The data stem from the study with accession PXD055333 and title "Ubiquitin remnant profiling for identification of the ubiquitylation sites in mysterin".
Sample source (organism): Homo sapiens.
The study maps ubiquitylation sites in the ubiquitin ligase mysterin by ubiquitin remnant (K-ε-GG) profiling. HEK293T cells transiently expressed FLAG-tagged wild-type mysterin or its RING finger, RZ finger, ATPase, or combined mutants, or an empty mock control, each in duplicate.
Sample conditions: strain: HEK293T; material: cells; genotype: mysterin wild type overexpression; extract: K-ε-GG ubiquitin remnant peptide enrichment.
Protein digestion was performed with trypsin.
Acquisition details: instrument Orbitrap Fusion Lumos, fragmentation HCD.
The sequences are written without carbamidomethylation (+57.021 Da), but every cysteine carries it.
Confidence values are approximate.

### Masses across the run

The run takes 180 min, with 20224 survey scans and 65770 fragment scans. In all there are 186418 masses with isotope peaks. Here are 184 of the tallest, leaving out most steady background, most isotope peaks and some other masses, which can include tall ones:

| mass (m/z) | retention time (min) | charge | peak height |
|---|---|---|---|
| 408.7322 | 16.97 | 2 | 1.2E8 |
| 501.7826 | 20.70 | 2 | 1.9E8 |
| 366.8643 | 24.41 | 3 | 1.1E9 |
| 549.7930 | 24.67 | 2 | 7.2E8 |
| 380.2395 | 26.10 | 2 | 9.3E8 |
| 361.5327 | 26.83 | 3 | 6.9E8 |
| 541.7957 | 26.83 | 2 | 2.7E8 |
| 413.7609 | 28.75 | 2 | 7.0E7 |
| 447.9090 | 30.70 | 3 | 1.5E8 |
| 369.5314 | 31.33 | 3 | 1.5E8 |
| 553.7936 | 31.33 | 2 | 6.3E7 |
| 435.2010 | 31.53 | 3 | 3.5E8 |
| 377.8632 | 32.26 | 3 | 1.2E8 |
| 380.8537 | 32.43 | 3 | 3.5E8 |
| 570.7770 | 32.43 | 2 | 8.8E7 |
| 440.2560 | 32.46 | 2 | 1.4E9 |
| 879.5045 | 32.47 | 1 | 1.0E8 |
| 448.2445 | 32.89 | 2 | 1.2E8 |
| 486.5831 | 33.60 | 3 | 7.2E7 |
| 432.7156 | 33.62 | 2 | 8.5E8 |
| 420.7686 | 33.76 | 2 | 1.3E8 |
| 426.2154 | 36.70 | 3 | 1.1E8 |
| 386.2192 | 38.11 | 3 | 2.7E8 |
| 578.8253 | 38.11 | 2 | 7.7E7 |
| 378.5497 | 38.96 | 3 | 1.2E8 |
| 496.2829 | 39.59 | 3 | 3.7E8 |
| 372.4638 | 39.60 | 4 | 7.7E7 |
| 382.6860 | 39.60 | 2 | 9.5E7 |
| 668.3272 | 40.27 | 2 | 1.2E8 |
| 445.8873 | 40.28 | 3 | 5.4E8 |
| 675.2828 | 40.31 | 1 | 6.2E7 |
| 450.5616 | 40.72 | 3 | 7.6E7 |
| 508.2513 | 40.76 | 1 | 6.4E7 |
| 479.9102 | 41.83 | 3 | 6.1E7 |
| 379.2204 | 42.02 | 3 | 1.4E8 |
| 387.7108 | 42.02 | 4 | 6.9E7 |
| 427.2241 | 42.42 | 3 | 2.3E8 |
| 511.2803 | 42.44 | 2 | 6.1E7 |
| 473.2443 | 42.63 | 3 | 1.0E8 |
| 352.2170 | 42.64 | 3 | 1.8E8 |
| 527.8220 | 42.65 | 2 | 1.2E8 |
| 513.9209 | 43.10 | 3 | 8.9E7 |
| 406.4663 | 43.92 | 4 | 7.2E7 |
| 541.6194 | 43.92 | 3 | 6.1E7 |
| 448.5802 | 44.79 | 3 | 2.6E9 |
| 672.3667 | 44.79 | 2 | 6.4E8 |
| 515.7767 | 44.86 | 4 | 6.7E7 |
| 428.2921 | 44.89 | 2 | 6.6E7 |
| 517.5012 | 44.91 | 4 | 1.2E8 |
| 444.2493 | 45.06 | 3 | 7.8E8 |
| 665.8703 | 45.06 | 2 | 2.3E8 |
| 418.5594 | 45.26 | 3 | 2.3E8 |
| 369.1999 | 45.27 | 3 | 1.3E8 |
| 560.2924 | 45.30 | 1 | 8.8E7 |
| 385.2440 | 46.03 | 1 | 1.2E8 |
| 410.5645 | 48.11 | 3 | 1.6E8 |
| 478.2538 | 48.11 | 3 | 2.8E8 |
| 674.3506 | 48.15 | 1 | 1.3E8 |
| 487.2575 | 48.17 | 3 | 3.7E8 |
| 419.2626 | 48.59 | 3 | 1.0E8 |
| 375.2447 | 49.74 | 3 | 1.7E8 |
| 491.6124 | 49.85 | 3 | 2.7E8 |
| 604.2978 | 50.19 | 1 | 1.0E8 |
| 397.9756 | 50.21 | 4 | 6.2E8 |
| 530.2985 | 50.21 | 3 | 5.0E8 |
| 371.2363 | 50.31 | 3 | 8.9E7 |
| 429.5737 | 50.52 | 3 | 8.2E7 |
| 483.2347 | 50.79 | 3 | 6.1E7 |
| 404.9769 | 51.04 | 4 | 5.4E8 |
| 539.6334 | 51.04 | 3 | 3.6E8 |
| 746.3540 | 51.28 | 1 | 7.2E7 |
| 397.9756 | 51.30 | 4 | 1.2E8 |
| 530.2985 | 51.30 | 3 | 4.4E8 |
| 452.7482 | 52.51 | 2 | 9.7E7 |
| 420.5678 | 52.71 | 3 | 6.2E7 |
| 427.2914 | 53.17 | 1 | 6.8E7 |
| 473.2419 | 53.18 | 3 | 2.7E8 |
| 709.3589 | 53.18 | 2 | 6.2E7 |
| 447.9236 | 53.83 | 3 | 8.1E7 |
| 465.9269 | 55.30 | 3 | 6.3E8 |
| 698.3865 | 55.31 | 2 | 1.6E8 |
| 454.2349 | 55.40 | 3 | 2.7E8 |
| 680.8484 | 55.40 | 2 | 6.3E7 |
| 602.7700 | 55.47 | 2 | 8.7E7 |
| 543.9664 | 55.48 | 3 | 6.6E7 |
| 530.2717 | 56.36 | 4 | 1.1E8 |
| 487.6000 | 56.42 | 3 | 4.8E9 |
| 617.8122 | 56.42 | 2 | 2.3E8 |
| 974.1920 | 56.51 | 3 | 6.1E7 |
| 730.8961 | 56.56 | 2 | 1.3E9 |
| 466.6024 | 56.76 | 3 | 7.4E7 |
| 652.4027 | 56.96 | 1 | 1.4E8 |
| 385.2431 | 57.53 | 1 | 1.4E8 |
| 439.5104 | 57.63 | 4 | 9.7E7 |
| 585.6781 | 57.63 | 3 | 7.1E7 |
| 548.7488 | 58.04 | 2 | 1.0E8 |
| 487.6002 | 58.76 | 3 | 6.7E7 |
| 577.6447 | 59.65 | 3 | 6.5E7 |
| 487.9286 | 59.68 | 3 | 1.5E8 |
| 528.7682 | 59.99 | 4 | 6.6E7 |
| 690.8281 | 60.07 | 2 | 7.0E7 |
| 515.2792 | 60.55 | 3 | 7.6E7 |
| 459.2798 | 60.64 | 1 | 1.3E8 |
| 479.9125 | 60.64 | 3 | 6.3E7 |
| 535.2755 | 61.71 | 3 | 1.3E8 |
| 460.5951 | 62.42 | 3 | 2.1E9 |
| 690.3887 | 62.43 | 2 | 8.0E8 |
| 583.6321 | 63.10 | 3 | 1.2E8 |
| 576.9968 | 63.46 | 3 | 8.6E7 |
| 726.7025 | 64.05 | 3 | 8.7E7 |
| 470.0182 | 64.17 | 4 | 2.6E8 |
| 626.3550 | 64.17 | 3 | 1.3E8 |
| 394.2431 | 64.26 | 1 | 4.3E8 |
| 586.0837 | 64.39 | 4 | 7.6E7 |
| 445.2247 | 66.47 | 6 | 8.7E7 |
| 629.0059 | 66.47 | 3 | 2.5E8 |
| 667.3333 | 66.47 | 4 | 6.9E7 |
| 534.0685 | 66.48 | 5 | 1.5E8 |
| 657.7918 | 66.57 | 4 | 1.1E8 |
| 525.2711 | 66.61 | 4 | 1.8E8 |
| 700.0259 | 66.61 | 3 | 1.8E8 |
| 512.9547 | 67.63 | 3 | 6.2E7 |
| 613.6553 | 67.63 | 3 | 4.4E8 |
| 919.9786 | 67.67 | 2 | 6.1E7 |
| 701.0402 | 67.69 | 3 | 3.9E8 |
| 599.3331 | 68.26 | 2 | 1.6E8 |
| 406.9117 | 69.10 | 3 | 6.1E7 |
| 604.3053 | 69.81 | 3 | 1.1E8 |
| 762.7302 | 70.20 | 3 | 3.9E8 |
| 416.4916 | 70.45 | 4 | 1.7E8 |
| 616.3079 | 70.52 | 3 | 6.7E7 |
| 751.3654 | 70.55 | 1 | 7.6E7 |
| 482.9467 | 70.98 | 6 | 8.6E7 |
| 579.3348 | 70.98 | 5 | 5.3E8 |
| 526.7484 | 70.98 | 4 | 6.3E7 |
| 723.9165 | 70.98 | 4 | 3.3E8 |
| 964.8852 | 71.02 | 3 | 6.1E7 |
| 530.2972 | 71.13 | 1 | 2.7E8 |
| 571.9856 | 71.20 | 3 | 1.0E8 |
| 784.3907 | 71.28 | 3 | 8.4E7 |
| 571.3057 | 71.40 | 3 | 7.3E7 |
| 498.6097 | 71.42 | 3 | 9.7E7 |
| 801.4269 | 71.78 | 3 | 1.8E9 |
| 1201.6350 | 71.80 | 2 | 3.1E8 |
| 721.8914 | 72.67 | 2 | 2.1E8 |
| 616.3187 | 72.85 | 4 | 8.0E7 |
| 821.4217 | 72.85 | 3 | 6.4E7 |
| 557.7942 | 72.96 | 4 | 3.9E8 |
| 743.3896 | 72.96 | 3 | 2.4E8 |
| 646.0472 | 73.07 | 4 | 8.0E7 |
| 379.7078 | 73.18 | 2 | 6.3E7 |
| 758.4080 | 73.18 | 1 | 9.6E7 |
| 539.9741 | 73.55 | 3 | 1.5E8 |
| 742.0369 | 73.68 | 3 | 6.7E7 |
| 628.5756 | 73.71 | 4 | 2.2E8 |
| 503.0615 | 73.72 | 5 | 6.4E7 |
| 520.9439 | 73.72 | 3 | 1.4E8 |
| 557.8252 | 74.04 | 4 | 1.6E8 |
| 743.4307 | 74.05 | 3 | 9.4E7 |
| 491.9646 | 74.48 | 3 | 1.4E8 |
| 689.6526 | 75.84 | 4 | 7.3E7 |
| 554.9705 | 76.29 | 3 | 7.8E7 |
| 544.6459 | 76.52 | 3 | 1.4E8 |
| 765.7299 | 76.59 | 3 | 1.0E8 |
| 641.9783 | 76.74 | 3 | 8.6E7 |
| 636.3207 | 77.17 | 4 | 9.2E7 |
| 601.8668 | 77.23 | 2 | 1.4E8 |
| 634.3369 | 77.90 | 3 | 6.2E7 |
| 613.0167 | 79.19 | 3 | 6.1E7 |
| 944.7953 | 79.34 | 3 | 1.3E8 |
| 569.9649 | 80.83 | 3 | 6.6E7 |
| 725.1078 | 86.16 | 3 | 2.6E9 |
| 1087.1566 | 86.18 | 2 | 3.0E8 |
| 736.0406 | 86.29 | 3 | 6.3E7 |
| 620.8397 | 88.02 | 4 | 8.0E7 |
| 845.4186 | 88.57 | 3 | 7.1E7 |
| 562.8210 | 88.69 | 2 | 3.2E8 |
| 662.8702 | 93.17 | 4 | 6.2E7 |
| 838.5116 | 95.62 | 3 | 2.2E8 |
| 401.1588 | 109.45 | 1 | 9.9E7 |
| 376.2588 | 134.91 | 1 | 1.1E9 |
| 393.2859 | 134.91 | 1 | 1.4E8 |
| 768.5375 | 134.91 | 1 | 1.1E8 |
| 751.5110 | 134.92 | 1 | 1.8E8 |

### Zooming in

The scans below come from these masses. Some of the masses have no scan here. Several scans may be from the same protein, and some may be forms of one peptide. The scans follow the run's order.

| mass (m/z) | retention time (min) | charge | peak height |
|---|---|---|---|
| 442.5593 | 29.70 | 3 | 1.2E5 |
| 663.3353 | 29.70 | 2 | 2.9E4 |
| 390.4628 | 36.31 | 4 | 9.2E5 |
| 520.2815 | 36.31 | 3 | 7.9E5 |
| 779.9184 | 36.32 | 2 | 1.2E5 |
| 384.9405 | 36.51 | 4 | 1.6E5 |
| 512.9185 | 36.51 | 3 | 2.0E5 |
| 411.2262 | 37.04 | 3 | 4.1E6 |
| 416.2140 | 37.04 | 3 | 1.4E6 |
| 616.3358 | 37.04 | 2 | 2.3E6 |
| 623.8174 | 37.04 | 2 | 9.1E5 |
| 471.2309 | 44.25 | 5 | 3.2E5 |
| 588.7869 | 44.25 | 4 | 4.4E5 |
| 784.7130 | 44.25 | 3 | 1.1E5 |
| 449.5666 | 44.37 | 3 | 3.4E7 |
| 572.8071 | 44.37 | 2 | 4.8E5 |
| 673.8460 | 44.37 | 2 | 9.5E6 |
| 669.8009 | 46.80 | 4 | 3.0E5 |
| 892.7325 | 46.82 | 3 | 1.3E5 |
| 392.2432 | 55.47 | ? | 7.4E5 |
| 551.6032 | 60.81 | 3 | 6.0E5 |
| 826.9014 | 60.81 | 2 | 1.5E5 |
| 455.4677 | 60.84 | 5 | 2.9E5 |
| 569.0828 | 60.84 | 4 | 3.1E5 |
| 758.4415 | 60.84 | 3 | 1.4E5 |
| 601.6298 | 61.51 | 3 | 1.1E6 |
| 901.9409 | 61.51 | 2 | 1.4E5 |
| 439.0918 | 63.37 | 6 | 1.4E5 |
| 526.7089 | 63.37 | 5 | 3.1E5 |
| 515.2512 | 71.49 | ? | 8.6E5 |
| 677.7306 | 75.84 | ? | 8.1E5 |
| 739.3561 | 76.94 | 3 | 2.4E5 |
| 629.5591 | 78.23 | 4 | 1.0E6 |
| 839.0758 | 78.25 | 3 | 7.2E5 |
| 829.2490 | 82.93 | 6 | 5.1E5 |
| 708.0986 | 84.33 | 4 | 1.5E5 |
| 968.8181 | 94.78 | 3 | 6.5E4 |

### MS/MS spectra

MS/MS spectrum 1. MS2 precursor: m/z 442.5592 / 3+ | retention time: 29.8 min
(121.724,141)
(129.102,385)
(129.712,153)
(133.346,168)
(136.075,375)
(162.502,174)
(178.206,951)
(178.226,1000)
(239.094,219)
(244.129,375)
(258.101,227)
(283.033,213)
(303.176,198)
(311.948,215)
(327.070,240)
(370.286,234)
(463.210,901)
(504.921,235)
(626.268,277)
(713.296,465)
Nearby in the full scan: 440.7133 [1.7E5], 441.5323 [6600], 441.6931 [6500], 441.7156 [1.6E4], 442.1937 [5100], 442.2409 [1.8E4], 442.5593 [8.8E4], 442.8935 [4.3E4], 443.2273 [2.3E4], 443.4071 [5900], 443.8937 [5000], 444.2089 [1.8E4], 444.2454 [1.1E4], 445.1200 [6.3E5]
Peptide call: KLK[+114.0429]ESYCQR [90%]; else K[+114.0429]LKESYCQR [10%]
From: Small ubiquitin-related modifier 1 (SUMO1, P63165)
Fragment assignments (best match): Y immonium 136.075 | y2 303.176 | y3 463.210 | y4 626.268 | y5 713.296

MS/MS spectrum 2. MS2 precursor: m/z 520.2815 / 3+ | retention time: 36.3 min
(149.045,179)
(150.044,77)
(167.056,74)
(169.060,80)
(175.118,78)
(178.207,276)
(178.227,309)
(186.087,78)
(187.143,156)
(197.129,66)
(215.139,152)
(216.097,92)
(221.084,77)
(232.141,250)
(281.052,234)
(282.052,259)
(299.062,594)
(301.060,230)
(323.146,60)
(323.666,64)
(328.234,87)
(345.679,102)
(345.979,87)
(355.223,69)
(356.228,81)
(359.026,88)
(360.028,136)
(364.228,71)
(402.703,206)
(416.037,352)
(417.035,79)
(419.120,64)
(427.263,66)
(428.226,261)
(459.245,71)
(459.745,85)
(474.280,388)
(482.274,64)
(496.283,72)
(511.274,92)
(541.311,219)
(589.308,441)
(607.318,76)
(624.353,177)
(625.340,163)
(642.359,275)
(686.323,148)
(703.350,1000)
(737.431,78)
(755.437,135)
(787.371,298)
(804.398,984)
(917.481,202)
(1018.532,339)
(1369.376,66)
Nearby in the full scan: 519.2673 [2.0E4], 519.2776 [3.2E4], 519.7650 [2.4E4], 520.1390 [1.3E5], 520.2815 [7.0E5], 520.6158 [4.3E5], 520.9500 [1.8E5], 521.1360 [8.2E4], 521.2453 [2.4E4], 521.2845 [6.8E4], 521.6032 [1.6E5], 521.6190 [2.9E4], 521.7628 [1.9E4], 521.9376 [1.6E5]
Peptide call: ANK[+114.0429]ITITNDK[+114.0429]GR [90%]
From: Heat shock 70 kDa protein 1A (HSPA1A, P0DMV8) (or a close relative)
Fragment assignments: b2-NH3 169.060 | y1 175.118 | b2 186.087 | internal IT-CO 187.143 | internal IT-H2O 197.129 | internal IT 215.139 | internal TN 216.097 | y2 232.141 | internal K[+114.0429]I-CO 328.234 | internal K[+114.0429]I 356.228 | y6++ 402.703 | b3 428.226 | y7++ 459.245 | y3 474.280 | b4 541.311 | y4 589.308 | b5-H2O 624.353 | b5 642.359 | y5-NH3 686.323 | y5 703.350 | b6-H2O 737.431 | b6 755.437 | y6-NH3 787.371 | y6 804.398 | y7 917.481 | y8 1018.532

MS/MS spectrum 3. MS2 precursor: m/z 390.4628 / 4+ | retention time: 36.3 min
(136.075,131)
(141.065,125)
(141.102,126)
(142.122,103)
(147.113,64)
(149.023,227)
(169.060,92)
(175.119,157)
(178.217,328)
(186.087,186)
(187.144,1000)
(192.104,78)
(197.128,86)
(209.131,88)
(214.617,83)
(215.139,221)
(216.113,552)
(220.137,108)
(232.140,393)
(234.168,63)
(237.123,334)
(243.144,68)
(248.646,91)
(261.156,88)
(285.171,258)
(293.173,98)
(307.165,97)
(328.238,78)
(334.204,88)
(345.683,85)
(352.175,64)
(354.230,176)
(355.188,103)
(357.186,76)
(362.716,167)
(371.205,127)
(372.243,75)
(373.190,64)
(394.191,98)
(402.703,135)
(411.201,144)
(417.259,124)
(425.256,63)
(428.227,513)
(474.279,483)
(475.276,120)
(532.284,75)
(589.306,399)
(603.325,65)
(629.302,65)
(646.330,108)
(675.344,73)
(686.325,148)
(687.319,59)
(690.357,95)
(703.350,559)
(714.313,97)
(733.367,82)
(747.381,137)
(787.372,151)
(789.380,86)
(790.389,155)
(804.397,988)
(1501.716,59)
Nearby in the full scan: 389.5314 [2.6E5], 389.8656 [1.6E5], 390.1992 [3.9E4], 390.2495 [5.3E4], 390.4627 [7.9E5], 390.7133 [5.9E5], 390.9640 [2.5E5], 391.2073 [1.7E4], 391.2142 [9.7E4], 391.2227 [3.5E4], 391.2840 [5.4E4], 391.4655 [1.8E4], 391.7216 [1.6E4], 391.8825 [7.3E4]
Same neutral mass as scan 2, at another charge and at about the same time. Recurring here: that scan's b3, y1, y2, y3, y4, y5, y6 and y6++.
Peptide call: ANK[+114.0429]ITITNDK[+114.0429]GR [90%]
From: Heat shock 70 kDa protein 1A (HSPA1A, P0DMV8) (or a close relative)
Fragment assignments: b2-NH3 169.060 | y1 175.119 | b2 186.087 | internal IT-CO 187.144 | internal IT-H2O 197.128 | b3++ 214.617 | internal IT 215.139 | y2 232.140 | y5++ 352.175 | internal NK[+114.0429] 357.186 | y6-NH3++ 394.191 | y6++ 402.703 | b3-NH3 411.201 | b3 428.227 | y3 474.279 | y4 589.306 | y5-NH3 686.325 | y5 703.350 | y6-NH3 787.372 | y6 804.397

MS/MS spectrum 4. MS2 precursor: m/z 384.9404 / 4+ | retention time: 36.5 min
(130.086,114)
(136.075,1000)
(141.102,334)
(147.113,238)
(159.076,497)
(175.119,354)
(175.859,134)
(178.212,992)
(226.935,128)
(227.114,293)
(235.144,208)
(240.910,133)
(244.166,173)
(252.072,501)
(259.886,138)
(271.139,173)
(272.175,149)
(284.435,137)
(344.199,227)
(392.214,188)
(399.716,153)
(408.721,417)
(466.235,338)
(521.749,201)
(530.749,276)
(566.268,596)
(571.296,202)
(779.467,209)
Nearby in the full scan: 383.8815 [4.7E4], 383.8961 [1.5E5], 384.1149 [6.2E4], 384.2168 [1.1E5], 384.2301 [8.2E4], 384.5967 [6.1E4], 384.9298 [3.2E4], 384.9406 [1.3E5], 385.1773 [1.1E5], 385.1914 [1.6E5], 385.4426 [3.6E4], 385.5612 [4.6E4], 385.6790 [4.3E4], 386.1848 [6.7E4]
Peptide call: YK[+114.0429]AEDEVQRER [99%]
From: Heat shock 70 kDa protein 1A (HSPA1A, P0DMV8)
Fragment assignments: Y immonium 136.075 | y1 175.119 | y5++ 344.199 | y6-H2O++ 399.716 | y6++ 408.721 | y7++ 466.235 | y8-H2O++ 521.749 | y8++ 530.749 | y9++ 566.268 | y4-NH3 571.296

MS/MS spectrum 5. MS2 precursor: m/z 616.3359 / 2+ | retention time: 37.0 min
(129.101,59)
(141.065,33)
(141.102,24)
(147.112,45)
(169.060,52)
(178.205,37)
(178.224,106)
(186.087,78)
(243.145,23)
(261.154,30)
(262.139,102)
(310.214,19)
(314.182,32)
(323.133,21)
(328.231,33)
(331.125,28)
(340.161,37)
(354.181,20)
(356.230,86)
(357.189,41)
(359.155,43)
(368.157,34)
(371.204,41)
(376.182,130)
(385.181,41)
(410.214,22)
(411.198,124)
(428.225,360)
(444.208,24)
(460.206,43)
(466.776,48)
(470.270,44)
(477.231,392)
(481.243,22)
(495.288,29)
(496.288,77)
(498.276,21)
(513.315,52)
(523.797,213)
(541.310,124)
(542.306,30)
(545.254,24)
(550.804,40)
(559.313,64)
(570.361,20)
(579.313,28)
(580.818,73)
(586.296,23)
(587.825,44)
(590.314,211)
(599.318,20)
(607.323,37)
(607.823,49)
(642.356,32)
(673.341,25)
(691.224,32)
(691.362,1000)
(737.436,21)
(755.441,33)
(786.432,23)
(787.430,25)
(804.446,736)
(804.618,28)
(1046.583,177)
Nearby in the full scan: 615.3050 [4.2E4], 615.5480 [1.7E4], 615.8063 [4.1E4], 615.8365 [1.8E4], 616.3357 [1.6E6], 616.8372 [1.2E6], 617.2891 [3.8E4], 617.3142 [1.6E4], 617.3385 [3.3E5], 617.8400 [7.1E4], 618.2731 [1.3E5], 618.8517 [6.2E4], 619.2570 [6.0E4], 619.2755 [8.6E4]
Against scan 3, this peptide measures about 327.16 Da lighter. Shared peaks include that scan's b2 and b3. Shifted by that mass: scan 3's y3 to 147.112 (y1 here), y4 to 262.139 (y2 here), y5 to 376.182 (y3 here), y6 to 477.231 (y4 here).
Peptide call: ANK[+114.0429]ITITNDK [99%]
From: Heat shock 70 kDa protein 1A (HSPA1A, P0DMV8) (or a close relative)
Fragment assignments: y1-H2O 129.101 | y1 147.112 | b2-NH3 169.060 | b2 186.087 | y2 262.139 | internal K[+114.0429]I-CO 328.231 | internal TND 331.125 | internal K[+114.0429]I 356.230 | internal NK[+114.0429] 357.189 | y3-NH3 359.155 | y3 376.182 | b3-H2O 410.214 | b3-NH3 411.198 | b3 428.225 | internal ITND 444.208 | y4-NH3 460.206 | internal NK[+114.0429]I 470.270 | y4 477.231 | a4 513.315 | y8++ 523.797 | b4 541.310 | internal K[+114.0429]ITI 570.361 | y9++ 580.818 | y5 590.314 | precursor-NH3++ 607.823 | b5 642.356 | y6 691.362 | b6-H2O 737.436 | b6 755.441 | y7-H2O 786.432 | y7 804.446 | y8 1046.583

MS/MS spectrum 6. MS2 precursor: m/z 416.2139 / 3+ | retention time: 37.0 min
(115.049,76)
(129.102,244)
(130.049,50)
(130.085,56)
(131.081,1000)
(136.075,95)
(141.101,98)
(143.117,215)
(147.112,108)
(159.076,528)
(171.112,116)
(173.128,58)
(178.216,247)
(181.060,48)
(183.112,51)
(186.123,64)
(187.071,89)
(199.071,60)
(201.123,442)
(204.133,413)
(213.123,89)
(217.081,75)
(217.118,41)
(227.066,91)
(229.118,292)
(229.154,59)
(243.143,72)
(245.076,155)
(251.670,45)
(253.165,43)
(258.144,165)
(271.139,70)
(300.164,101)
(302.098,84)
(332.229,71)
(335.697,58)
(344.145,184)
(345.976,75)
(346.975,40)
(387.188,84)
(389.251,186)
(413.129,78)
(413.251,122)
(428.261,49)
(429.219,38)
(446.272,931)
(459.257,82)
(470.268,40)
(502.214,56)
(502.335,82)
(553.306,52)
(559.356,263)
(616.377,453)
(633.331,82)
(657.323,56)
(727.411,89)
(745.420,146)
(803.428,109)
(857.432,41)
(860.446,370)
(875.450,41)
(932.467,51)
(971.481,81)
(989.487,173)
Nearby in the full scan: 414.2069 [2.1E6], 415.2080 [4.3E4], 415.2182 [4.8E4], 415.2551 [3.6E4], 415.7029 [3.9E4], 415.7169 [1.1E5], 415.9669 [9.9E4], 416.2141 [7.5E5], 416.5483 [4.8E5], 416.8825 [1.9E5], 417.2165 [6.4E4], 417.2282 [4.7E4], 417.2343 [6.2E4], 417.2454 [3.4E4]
Peptide call: SAVEDEGLK[+114.0429]GK [99%]
From: Heat shock 70 kDa protein 1A (HSPA1A, P0DMV8)
Fragment assignments: y1-H2O 129.102 | y1-NH3 130.085 | a2 131.081 | internal AV-CO 143.117 | y1 147.112 | b2 159.076 | internal AV 171.112 | y2-H2O 186.123 | internal EG 187.071 | internal VE-CO 201.123 | y2 204.133 | internal ED-CO 217.081 | internal ED-H2O 227.066 | internal VE 229.118 | internal ED 245.076 | b3 258.144 | internal K[+114.0429]G 300.164 | internal DEG 302.098 | internal VED 344.145 | b4 387.188 | internal GLK[+114.0429] 413.251 | y3-H2O 428.261 | y3 446.272 | internal GLK[+114.0429]G 470.268 | b5 502.214 | y4 559.356 | y5 616.377 | y6-H2O 727.411 | y6 745.420 | y7 860.446 | y8-H2O 971.481 | y8 989.487

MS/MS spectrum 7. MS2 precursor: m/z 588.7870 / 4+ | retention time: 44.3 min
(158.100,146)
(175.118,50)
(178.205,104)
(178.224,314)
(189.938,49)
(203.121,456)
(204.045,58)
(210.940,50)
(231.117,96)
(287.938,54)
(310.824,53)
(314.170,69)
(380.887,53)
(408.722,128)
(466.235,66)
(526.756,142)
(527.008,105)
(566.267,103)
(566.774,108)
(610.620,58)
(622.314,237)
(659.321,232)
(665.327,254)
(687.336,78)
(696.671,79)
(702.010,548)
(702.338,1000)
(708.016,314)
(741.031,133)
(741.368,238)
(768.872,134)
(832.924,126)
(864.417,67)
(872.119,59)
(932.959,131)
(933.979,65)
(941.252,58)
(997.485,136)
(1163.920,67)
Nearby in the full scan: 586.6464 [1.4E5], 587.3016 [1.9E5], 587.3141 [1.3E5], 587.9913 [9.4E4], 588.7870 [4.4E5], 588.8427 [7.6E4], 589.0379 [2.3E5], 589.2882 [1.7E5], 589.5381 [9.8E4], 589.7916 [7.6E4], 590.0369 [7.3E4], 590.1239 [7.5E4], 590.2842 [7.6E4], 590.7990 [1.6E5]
Compared with scan 4, the neutral mass is about 815.39 Da heavier. The peaks in common include that scan's y1, y6++, y7++ and y9++.
Peptide call: MVQEAEKYK[+114.0429]AEDEVQRER [95%]
From: Heat shock 70 kDa protein 1A (HSPA1A, P0DMV8)
Fragment assignments: y1 175.118 | a2 203.121 | b2 231.117 | y6++ 408.722 | y7++ 466.235 | y9++ 566.267 | y9++ iso1 566.774 | y14+++ 622.314 | y15+++ 665.327 | y10++ 687.336 | b11-H2O++ 702.338 | y16+++ 708.016 | y17+++ 741.031 | y17+++ iso1 741.368 | y11++ 768.872 | y12++ 832.924 | y14++ 932.959 | y15++ 997.485

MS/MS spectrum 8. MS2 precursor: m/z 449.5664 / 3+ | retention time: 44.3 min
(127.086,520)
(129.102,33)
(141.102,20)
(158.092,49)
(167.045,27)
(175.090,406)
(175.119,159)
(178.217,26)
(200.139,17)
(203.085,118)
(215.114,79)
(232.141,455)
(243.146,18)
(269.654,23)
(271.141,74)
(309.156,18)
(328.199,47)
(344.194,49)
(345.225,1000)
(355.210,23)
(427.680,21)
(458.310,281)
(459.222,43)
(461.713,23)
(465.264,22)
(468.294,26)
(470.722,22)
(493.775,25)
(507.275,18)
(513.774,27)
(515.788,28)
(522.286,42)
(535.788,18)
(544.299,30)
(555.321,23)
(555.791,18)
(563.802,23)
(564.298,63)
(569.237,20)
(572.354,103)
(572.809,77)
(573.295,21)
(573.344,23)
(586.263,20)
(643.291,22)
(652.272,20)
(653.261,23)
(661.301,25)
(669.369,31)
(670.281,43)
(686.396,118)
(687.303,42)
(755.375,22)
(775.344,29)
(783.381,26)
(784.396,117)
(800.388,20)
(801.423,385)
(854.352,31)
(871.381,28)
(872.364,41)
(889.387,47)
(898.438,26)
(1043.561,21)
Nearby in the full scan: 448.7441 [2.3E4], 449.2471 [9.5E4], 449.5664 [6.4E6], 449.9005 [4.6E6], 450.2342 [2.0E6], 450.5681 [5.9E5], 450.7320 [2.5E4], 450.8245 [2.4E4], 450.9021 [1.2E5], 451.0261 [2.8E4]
Peptide call: AMTK[+114.0429]DNNLLGR [99%]
From: Heat shock 70 kDa protein 1A (HSPA1A, P0DMV8) (or a close relative)
Fragment assignments: y1-NH3 158.092 | a2 175.090 | y1 175.119 | b2 203.085 | y2-NH3 215.114 | y2 232.141 | y3-NH3 328.199 | internal TK[+114.0429] 344.194 | y3 345.225 | y4 458.310 | internal TK[+114.0429]D 459.222 | y8-NH3++ 513.774 | y8++ 522.286 | y5-NH3 555.321 | y9-H2O++ 563.802 | y9-NH3++ 564.298 | y5 572.354 | y9++ 572.809 | internal K[+114.0429]DNN 586.263 | b5-H2O 643.291 | b5 661.301 | y6-NH3 669.369 | y6 686.396 | b6 775.344 | y7-NH3 784.396 | y7 801.423 | b7-H2O 871.381 | b7-NH3 872.364 | b7 889.387 | y8 1043.561

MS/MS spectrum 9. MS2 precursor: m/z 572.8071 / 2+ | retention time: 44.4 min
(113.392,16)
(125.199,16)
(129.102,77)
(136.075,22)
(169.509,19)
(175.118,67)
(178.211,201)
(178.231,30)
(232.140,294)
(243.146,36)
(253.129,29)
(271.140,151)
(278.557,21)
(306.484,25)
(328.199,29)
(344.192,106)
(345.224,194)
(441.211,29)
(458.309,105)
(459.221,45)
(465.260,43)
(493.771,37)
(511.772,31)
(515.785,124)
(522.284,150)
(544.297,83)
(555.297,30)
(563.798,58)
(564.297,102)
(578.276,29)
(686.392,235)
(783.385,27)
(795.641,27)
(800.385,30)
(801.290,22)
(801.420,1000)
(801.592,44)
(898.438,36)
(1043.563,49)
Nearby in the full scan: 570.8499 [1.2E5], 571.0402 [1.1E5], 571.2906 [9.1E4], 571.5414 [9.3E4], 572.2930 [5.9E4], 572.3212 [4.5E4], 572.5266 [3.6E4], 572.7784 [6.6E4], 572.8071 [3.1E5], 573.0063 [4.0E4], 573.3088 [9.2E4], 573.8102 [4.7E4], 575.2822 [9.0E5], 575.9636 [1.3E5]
Compared with scan 8, this peptide measures about 202.08 Da lighter. The two peak together, so the shorter may have broken off the longer in the ion source. The peaks in common include that scan's y1, y2, y3, y4, y6, y7, y8 and y8++. Moved by the same mass: that scan's b5 to 459.221 (b3 here).
Peptide call: TK[+114.0429]DNNLLGR [99%]
From: Heat shock 70 kDa protein 1A (HSPA1A, P0DMV8) (or a close relative)
Fragment assignments: y1 175.118 | y2 232.140 | y3-NH3 328.199 | b2 344.192 | y3 345.224 | b3-H2O 441.211 | y4 458.309 | b3 459.221 | y8++ 522.284 | precursor-H2O++ 563.798 | precursor-NH3++ 564.297 | y6 686.392 | b6 800.385 | y7 801.420 | y8 1043.563

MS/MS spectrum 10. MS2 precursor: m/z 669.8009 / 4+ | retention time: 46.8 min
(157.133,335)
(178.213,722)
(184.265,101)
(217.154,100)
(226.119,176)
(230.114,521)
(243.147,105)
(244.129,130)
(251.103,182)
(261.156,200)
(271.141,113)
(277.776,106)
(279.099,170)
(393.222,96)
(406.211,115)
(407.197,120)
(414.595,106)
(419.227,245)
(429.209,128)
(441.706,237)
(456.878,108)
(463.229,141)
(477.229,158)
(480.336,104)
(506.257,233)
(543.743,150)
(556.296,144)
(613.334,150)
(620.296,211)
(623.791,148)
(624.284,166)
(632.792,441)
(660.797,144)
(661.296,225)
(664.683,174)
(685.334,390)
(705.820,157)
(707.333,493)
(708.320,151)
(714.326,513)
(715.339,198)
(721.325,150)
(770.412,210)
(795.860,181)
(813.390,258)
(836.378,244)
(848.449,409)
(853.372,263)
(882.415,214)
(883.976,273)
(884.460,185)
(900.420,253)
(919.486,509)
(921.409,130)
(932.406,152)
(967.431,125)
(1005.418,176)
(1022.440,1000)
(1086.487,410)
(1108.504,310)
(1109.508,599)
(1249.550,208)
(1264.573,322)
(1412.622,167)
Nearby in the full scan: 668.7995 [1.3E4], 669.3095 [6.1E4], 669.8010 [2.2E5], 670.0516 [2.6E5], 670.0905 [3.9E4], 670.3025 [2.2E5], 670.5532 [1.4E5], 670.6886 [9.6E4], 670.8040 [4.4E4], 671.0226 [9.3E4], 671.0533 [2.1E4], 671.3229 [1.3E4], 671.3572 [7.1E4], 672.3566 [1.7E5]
Peptide call: AIAHYEQSADYYK[+114.0429]GEESNSSANK [99%]
From: Alpha-soluble NSF attachment protein (NAPA, P54920) (or a close relative)
Fragment assignments: a2 157.133 | y2-H2O 243.147 | y2-NH3 244.129 | internal DY-CO 251.103 | y2 261.156 | internal DY 279.099 | b4 393.222 | internal YK[+114.0429] 406.211 | b7++ 407.197 | y4 419.227 | internal K[+114.0429]GE 429.209 | b8-H2O++ 441.706 | internal YK[+114.0429]G 463.229 | b9-H2O++ 477.229 | y5 506.257 | b10++ 543.743 | b5 556.296 | y6 620.296 | y11-H2O++ 623.791 | y11-NH3++ 624.284 | y11++ 632.792 | b6 685.334 | y12-NH3++ 705.820 | y7 707.333 | y12++ 714.326 | y13++ 795.860 | b7 813.390 | y8 836.378 | y14++ 853.372 | b8-H2O 882.415 | b8 900.420 | y16++ 932.406 | y10-NH3 1005.418 | y10 1022.440 | b10 1086.487 | b11 1249.550 | y11 1264.573 | b12 1412.622

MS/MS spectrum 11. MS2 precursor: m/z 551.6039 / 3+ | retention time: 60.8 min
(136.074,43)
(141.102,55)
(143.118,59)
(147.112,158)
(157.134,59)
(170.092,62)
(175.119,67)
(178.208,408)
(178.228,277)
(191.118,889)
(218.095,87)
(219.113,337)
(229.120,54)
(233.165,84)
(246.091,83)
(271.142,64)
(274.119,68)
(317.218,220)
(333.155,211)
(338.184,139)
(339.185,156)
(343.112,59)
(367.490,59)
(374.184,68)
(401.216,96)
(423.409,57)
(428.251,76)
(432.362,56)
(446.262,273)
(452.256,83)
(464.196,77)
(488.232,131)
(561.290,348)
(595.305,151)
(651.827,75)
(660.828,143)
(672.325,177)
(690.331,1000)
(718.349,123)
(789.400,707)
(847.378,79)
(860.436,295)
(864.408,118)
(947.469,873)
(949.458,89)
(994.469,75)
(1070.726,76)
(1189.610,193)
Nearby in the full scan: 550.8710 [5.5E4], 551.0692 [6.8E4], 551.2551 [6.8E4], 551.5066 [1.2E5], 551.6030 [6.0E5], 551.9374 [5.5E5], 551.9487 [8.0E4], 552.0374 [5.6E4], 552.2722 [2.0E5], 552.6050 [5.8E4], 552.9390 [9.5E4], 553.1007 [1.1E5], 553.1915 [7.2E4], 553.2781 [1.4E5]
Peptide call: AFNMK[+114.0429]SAVEDEGLK [99%]
From: Heat shock 70 kDa protein 1A (HSPA1A, P0DMV8)
Fragment assignments: y1 147.112 | a2 191.118 | internal NM-CO 218.095 | b2 219.113 | internal VE 229.120 | internal NM 246.091 | y3 317.218 | b3 333.155 | internal MK[+114.0429] 374.184 | internal K[+114.0429]SA 401.216 | y4-H2O 428.251 | y4 446.262 | b4 464.196 | internal NMK[+114.0429] 488.232 | y5 561.290 | y10++ 595.305 | y11-H2O++ 651.827 | y11++ 660.828 | y6-H2O 672.325 | y6 690.331 | y7 789.400 | b7-NH3 847.378 | y8 860.436 | b7 864.408 | y9 947.469 | y10 1189.610

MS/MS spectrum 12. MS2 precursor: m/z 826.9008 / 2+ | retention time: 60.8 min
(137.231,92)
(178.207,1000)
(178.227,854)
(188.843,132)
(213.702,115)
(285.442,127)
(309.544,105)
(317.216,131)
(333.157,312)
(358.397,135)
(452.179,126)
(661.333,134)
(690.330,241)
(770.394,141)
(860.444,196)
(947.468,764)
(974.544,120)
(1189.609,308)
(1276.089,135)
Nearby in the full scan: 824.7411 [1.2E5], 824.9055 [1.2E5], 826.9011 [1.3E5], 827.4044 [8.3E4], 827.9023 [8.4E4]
Same neutral mass as scan 11, in a different charge state and at about the same time. Shared peaks include that scan's b3, y3, y6, y8, y9 and y10.
Peptide call: AFNMK[+114.0429]SAVEDEGLK [90%]
From: Heat shock 70 kDa protein 1A (HSPA1A, P0DMV8)
Fragment assignments: y3 317.216 | b3 333.157 | y6 690.330 | y8 860.444 | y9 947.468 | y10 1189.609

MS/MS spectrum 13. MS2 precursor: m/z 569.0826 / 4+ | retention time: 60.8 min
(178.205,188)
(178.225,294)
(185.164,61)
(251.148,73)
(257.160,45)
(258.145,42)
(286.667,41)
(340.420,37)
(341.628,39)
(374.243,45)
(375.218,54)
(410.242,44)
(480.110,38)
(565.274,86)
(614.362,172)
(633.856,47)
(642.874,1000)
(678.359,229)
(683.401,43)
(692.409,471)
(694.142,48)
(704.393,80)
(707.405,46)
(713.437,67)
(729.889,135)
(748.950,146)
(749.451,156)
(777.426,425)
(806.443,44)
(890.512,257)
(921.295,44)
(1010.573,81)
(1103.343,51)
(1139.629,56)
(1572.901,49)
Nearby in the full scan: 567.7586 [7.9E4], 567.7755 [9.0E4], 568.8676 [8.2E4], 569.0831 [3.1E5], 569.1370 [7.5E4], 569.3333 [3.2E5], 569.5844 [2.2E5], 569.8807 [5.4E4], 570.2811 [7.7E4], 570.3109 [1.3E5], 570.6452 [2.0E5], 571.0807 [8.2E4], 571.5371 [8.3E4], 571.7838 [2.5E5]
Peptide call: AQIHDLVLVGGSTRIPK[+114.0429]VQK [90%]
From: Heat shock 70 kDa protein 1A (HSPA1A, P0DMV8)
Fragment assignments: y2-H2O 257.160 | y2-NH3 258.145 | y3 374.243 | b5 565.274 | y10++ 614.362 | y11++ 642.874 | b6 678.359 | y12-H2O++ 683.401 | y12++ 692.409 | y5 713.437 | y13++ 748.950 | y13++ iso1 749.451 | b7 777.426 | b8 890.512

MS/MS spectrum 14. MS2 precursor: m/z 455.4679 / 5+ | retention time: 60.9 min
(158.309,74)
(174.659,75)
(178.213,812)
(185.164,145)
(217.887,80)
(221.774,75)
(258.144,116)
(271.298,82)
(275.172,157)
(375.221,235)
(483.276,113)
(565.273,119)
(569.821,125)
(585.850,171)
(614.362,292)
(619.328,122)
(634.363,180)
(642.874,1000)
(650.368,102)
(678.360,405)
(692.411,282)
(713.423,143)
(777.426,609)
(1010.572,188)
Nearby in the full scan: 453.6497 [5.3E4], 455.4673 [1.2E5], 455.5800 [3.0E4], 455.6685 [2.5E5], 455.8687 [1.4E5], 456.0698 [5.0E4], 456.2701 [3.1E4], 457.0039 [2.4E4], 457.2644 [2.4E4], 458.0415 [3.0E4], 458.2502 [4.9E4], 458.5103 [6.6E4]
The same neutral mass as scan 13, at another charge and at about the same time. The peaks in common include that scan's b5, b6, b7, y5, y10++, y11++ and y12++.
Peptide call: AQIHDLVLVGGSTRIPK[+114.0429]VQK [99%]
From: Heat shock 70 kDa protein 1A (HSPA1A, P0DMV8)
Fragment assignments: y2-NH3 258.144 | y2 275.172 | b14+++ 483.276 | b5 565.273 | y9++ 585.850 | y10++ 614.362 | y11-NH3++ 634.363 | y11++ 642.874 | b6 678.360 | y12++ 692.411 | y5 713.423 | b7 777.426

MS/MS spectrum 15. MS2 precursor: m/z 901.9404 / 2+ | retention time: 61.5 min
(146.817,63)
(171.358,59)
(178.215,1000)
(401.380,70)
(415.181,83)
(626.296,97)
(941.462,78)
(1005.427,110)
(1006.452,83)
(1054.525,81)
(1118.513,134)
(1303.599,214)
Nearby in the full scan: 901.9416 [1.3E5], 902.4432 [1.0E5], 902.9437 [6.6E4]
Peptide call: VSAK[+114.0429]NALESYAFNM[+15.9949]K [90%]
From: Heat shock 70 kDa protein 1A (HSPA1A, P0DMV8)
Fragment assignments: y5 626.296 | y8 1005.427 | y9-CH4SO 1054.525 | y9 1118.513 | y11 1303.599

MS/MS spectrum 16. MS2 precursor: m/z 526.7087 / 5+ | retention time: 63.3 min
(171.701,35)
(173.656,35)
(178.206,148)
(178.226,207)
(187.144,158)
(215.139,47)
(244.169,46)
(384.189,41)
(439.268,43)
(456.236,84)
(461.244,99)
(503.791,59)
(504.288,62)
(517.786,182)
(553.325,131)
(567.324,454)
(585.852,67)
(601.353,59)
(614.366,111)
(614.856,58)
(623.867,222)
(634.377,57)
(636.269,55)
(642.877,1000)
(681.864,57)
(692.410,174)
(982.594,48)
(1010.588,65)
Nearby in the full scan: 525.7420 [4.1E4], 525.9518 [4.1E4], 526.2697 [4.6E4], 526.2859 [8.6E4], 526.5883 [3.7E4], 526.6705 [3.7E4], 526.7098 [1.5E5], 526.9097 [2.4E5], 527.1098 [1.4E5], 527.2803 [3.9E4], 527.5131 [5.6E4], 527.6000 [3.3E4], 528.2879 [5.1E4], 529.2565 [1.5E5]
Against scan 14, the neutral mass is about 356.20 Da heavier. Recurring here: scan 14's y9++, y10++, y11++ and y12++.
Peptide call: LDKAQIHDLVLVGGSTRIPK[+114.0429]VQK [55%]; else LDKAQIHDLVLVGGSTRIPKVQK[+114.0429] [35%]
From: Heat shock 70 kDa protein 1A (HSPA1A, P0DMV8)
Fragment assignments (best match): internal PK[+114.0429]V 439.268 | b8++ 461.244 | b9++ 517.786 | b10++ 567.324 | y9++ 585.852 | y10++ 614.366 | b11-H2O++ 614.856 | b11++ 623.867 | y11++ 642.877 | y12++ 692.410

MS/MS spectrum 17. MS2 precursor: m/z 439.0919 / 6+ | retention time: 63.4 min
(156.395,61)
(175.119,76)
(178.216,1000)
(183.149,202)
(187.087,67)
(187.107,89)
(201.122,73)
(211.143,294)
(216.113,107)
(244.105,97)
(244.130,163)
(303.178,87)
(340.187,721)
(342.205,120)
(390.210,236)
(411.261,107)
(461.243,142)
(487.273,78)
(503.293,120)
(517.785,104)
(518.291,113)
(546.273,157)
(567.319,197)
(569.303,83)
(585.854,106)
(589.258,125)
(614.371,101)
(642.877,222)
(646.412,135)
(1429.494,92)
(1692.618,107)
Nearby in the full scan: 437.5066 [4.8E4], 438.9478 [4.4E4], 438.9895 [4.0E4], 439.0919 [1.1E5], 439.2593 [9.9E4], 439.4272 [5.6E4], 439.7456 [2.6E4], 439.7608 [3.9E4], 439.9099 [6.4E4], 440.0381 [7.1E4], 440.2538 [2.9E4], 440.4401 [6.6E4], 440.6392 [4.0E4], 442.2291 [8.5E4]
Compared with scan 14, the neutral mass is about 356.20 Da heavier. Recurring here: scan 14's y9++, y10++ and y11++.
Peptide call: LDKAQIHDLVLVGGSTRIPK[+114.0429]VQK [70%]; else LDKAQIHDLVLVGGSTRIPKVQK[+114.0429] [15%]
From: Heat shock 70 kDa protein 1A (HSPA1A, P0DMV8)
Fragment assignments (best match): a2 201.122 | b3-NH3 340.187 | b8++ 461.243 | b14+++ 487.273 | b9++ 517.785 | b9++ iso1 518.291 | b10++ 567.319 | y9++ 585.854 | y10++ 614.371 | y11++ 642.877

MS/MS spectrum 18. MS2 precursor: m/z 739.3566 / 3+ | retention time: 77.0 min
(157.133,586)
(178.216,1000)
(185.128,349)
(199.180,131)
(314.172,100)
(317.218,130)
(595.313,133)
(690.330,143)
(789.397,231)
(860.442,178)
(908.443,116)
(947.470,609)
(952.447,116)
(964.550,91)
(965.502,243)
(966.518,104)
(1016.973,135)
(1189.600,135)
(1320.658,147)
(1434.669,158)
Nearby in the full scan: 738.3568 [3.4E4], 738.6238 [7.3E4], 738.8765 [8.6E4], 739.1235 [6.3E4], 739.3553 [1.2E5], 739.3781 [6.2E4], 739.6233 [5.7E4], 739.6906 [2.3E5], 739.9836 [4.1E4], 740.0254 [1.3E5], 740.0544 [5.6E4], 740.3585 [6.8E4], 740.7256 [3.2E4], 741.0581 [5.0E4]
Relative to scan 11, this peptide measures about 563.26 Da heavier. The peaks in common include scan 11's y3, y6, y7, y8 and y9.
Peptide call: NALESYAFNMKSAVEDEGLK [90%]
From: Heat shock 70 kDa protein 1A (HSPA1A, P0DMV8)
Fragment assignments: internal ALE 314.172 | y3 317.218 | y6 690.330 | y7 789.397 | y8 860.442 | y9 947.470 | y12 1320.658

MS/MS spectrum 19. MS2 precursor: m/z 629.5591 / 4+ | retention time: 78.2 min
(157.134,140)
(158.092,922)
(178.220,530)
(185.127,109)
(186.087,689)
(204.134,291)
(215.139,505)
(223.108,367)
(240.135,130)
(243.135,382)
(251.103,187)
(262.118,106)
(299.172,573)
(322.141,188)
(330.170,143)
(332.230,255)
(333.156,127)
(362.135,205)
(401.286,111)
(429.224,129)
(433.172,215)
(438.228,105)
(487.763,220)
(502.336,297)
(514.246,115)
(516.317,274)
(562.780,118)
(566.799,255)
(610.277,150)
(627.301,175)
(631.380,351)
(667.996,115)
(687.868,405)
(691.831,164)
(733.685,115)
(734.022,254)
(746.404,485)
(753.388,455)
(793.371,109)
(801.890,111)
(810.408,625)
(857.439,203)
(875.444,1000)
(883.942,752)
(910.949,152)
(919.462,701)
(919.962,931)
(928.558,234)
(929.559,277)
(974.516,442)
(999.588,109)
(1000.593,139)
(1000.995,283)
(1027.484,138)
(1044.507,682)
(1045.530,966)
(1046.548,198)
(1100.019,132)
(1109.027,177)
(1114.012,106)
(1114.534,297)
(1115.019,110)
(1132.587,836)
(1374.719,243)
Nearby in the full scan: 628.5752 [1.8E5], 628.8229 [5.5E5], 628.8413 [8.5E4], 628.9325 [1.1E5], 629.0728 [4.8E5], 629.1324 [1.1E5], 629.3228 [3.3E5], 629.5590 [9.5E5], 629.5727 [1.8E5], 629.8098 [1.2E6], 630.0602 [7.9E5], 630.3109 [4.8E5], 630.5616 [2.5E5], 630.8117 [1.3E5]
Peptide call: NALESYAFNMK[+114.0429]SAVEDEGLKGK [99%]
From: Heat shock 70 kDa protein 1A (HSPA1A, P0DMV8)
Fragment assignments: internal AL-CO 157.134 | a2 158.092 | internal AL 185.127 | b2 186.087 | y2 204.134 | internal LE-CO 215.139 | internal SY-CO 223.108 | internal LE 243.135 | internal SY 251.103 | internal FN 262.118 | b3 299.172 | internal SYA 322.141 | y3 332.230 | internal AFN 333.156 | y8-H2O++ 429.224 | y8++ 438.228 | y9++ 487.763 | y5 502.336 | y11++ 566.799 | y6 631.380 | y12++ 687.868 | y7 746.404 | y13++ 753.388 | y14-NH3++ 801.890 | y14++ 810.408 | y8-H2O 857.439 | y8 875.444 | y15++ 883.942 | y16-NH3++ 910.949 | y16++ 919.462 | y16++ iso1 919.962 | y9 974.516 | y17++ 1000.995 | y18++ 1044.507 | y19-H2O++ 1100.019 | y19++ 1109.027 | y11 1132.587 | y12 1374.719

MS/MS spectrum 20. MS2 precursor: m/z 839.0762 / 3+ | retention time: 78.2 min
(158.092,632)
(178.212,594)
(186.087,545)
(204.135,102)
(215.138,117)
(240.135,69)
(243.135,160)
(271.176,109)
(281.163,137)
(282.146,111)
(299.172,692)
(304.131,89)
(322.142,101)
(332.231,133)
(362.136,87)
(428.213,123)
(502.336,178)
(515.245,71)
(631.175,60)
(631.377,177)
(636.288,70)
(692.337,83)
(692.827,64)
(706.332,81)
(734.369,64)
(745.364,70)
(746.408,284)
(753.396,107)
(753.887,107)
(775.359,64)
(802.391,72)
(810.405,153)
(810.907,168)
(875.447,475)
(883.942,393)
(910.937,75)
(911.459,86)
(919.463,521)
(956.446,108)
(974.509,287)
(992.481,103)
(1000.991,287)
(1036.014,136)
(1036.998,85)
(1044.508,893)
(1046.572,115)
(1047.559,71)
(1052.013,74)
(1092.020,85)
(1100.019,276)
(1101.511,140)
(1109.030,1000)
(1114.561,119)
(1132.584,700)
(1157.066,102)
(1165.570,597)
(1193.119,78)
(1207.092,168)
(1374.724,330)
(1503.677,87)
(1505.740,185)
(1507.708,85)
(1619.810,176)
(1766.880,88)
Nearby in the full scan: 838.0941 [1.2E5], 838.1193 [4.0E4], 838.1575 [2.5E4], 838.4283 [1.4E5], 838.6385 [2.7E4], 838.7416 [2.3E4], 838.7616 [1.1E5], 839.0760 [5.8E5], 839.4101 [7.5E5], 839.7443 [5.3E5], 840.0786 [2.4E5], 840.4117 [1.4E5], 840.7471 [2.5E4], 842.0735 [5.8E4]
Same neutral mass as scan 19, at another charge and at about the same time. The peaks in common include that scan's y11, y12, y14++, y15++, y16++, y17++, y18++ and y19++.
Peptide call: NALESYAFNMK[+114.0429]SAVEDEGLKGK [99%]
From: Heat shock 70 kDa protein 1A (HSPA1A, P0DMV8)
Fragment assignments: a2 158.092 | b2 186.087 | y2 204.135 | internal LE-CO 215.138 | internal LE 243.135 | a3 271.176 | b3-H2O 281.163 | b3-NH3 282.146 | b3 299.172 | internal SYA-H2O 304.131 | internal SYA 322.142 | y3 332.231 | b4 428.213 | y5 502.336 | b5 515.245 | y6 631.377 | y7 746.408 | y14++ 810.405 | y14++ iso1 810.907 | y8 875.447 | y15++ 883.942 | y16-NH3++ 910.937 | y16++ 919.463 | y9 974.509 | y17-NH3++ 992.481 | y17++ 1000.991 | y18++ 1044.508 | y19-H2O++ 1100.019 | y19++ 1109.030 | y11 1132.584 | y20-NH3++ 1157.066 | y20++ 1165.570 | y12 1374.724 | y14 1619.810 | y15 1766.880

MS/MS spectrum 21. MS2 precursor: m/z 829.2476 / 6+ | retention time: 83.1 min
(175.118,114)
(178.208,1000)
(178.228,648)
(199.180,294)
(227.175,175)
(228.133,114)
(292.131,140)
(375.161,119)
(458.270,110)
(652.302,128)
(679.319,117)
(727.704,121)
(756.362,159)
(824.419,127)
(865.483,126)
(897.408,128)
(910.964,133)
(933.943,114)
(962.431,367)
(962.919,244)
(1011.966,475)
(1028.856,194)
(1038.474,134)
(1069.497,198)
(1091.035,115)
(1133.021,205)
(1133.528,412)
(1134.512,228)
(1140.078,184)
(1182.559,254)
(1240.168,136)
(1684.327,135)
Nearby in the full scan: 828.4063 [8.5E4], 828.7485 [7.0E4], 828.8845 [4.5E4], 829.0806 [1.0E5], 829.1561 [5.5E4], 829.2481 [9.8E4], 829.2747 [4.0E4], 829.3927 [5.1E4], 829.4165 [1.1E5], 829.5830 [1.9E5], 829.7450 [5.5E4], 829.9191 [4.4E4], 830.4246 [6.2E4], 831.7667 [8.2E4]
Peptide call: no reliable match

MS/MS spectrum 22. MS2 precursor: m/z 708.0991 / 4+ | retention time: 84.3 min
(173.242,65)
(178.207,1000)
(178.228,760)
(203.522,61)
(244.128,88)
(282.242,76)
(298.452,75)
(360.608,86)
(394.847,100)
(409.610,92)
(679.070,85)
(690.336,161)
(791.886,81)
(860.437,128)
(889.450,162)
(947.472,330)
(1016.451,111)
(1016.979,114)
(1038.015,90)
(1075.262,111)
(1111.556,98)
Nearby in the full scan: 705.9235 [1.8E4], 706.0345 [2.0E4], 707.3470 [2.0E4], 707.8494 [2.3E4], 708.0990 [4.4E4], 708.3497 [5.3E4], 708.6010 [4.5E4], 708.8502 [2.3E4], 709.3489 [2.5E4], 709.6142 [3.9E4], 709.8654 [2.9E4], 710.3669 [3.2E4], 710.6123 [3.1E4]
Peptide call: VSAK[+114.0429]NALESYAFNMK[+114.0429]SAVEDEGLK [35%]
From: Heat shock 70 kDa protein 1A (HSPA1A, P0DMV8), if the peptide is right
Fragment assignments: y6 690.336 | y8 860.437 | y9 947.472 | y17++ 1016.451

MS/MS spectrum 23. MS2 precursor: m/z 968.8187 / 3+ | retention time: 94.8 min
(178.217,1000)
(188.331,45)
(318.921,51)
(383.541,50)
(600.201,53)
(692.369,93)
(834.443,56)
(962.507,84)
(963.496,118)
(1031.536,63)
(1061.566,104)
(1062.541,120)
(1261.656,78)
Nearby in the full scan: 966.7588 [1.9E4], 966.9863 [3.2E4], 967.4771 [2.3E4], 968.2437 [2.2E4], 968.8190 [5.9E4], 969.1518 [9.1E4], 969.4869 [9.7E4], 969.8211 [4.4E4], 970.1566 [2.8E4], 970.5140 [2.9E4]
Peptide call: DLNK[+114.0429]SINPDEAVAYGAAVQAAILM[+15.9949]GDK [60%]
From: Heat shock 70 kDa protein 1A (HSPA1A, P0DMV8) (or a close relative), if the peptide is right
Fragment assignments: y6 692.369 | y8 834.443 | y9 962.507 | y10 1061.566 | b20-H2O++ 1062.541

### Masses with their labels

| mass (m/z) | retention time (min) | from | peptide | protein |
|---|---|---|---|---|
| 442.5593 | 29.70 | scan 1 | KLK[+114.0429]ESYCQR (site uncertain) | SUMO1 |
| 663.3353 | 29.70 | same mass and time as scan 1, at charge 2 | KLK[+114.0429]ESYCQR (site uncertain) | SUMO1 |
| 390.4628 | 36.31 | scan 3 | ANK[+114.0429]ITITNDK[+114.0429]GR | HSPA1A (or a close relative) |
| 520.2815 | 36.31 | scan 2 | ANK[+114.0429]ITITNDK[+114.0429]GR | HSPA1A (or a close relative) |
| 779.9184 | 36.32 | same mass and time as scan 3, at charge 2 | ANK[+114.0429]ITITNDK[+114.0429]GR | HSPA1A (or a close relative) |
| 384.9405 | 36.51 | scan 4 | YK[+114.0429]AEDEVQRER | HSPA1A |
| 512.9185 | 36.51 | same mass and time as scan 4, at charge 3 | YK[+114.0429]AEDEVQRER | HSPA1A |
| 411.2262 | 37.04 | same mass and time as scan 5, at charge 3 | ANK[+114.0429]ITITNDK | HSPA1A (or a close relative) |
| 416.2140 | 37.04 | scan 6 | SAVEDEGLK[+114.0429]GK | HSPA1A |
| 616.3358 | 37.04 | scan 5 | ANK[+114.0429]ITITNDK | HSPA1A (or a close relative) |
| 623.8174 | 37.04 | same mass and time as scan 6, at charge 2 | SAVEDEGLK[+114.0429]GK | HSPA1A |
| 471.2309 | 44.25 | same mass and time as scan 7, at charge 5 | MVQEAEKYK[+114.0429]AEDEVQRER | HSPA1A |
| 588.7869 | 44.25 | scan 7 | MVQEAEKYK[+114.0429]AEDEVQRER | HSPA1A |
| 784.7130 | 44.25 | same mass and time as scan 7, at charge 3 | MVQEAEKYK[+114.0429]AEDEVQRER | HSPA1A |
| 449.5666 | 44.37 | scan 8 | AMTK[+114.0429]DNNLLGR | HSPA1A (or a close relative) |
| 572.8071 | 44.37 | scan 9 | TK[+114.0429]DNNLLGR | HSPA1A (or a close relative) |
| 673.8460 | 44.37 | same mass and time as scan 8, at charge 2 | AMTK[+114.0429]DNNLLGR | HSPA1A (or a close relative) |
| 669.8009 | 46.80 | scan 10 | AIAHYEQSADYYK[+114.0429]GEESNSSANK | NAPA (or a close relative) |
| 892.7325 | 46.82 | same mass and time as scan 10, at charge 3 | AIAHYEQSADYYK[+114.0429]GEESNSSANK | NAPA (or a close relative) |
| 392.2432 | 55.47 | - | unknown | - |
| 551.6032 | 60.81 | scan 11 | AFNMK[+114.0429]SAVEDEGLK | HSPA1A |
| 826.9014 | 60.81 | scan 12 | AFNMK[+114.0429]SAVEDEGLK | HSPA1A |
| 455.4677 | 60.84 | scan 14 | AQIHDLVLVGGSTRIPK[+114.0429]VQK | HSPA1A |
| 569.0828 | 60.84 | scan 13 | AQIHDLVLVGGSTRIPK[+114.0429]VQK | HSPA1A |
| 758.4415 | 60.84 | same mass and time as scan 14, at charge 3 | AQIHDLVLVGGSTRIPK[+114.0429]VQK | HSPA1A |
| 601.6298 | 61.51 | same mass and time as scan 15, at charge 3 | VSAK[+114.0429]NALESYAFNM[+15.9949]K | HSPA1A |
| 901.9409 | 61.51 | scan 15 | VSAK[+114.0429]NALESYAFNM[+15.9949]K | HSPA1A |
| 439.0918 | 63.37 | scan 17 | LDKAQIHDLVLVGGSTRIPK[+114.0429]VQK (site uncertain) | HSPA1A |
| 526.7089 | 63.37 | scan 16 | LDKAQIHDLVLVGGSTRIPK[+114.0429]VQK (site uncertain) | HSPA1A |
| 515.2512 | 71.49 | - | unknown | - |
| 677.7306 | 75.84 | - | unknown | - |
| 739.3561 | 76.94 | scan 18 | NALESYAFNMKSAVEDEGLK | HSPA1A |
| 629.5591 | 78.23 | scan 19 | NALESYAFNMK[+114.0429]SAVEDEGLKGK | HSPA1A |
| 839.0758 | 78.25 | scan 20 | NALESYAFNMK[+114.0429]SAVEDEGLKGK | HSPA1A |
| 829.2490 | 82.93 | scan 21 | unknown | - |
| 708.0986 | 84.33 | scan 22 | VSAK[+114.0429]NALESYAFNMK[+114.0429]SAVEDEGLK (only a guess) | HSPA1A, if the peptide is right |
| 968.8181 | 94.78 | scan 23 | DLNK[+114.0429]SINPDEAVAYGAAVQAAILM[+15.9949]GDK (uncertain) | HSPA1A (or a close relative), if the peptide is right |

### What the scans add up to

- Scans 2, 3, 4, 5, 6, 7, 8, 9, 11, 12, 13, 14, 15, 16, 17, 18, 19 and 20: 13 peptides of Heat shock 70 kDa protein 1A (HSPA1A, P0DMV8). These scans cover residues 326-348, 448-458, 498-509 and 518-561 of its 641 residues. 4 of the peptides could also come from a close relative. Scans 22 and 23 may belong here too.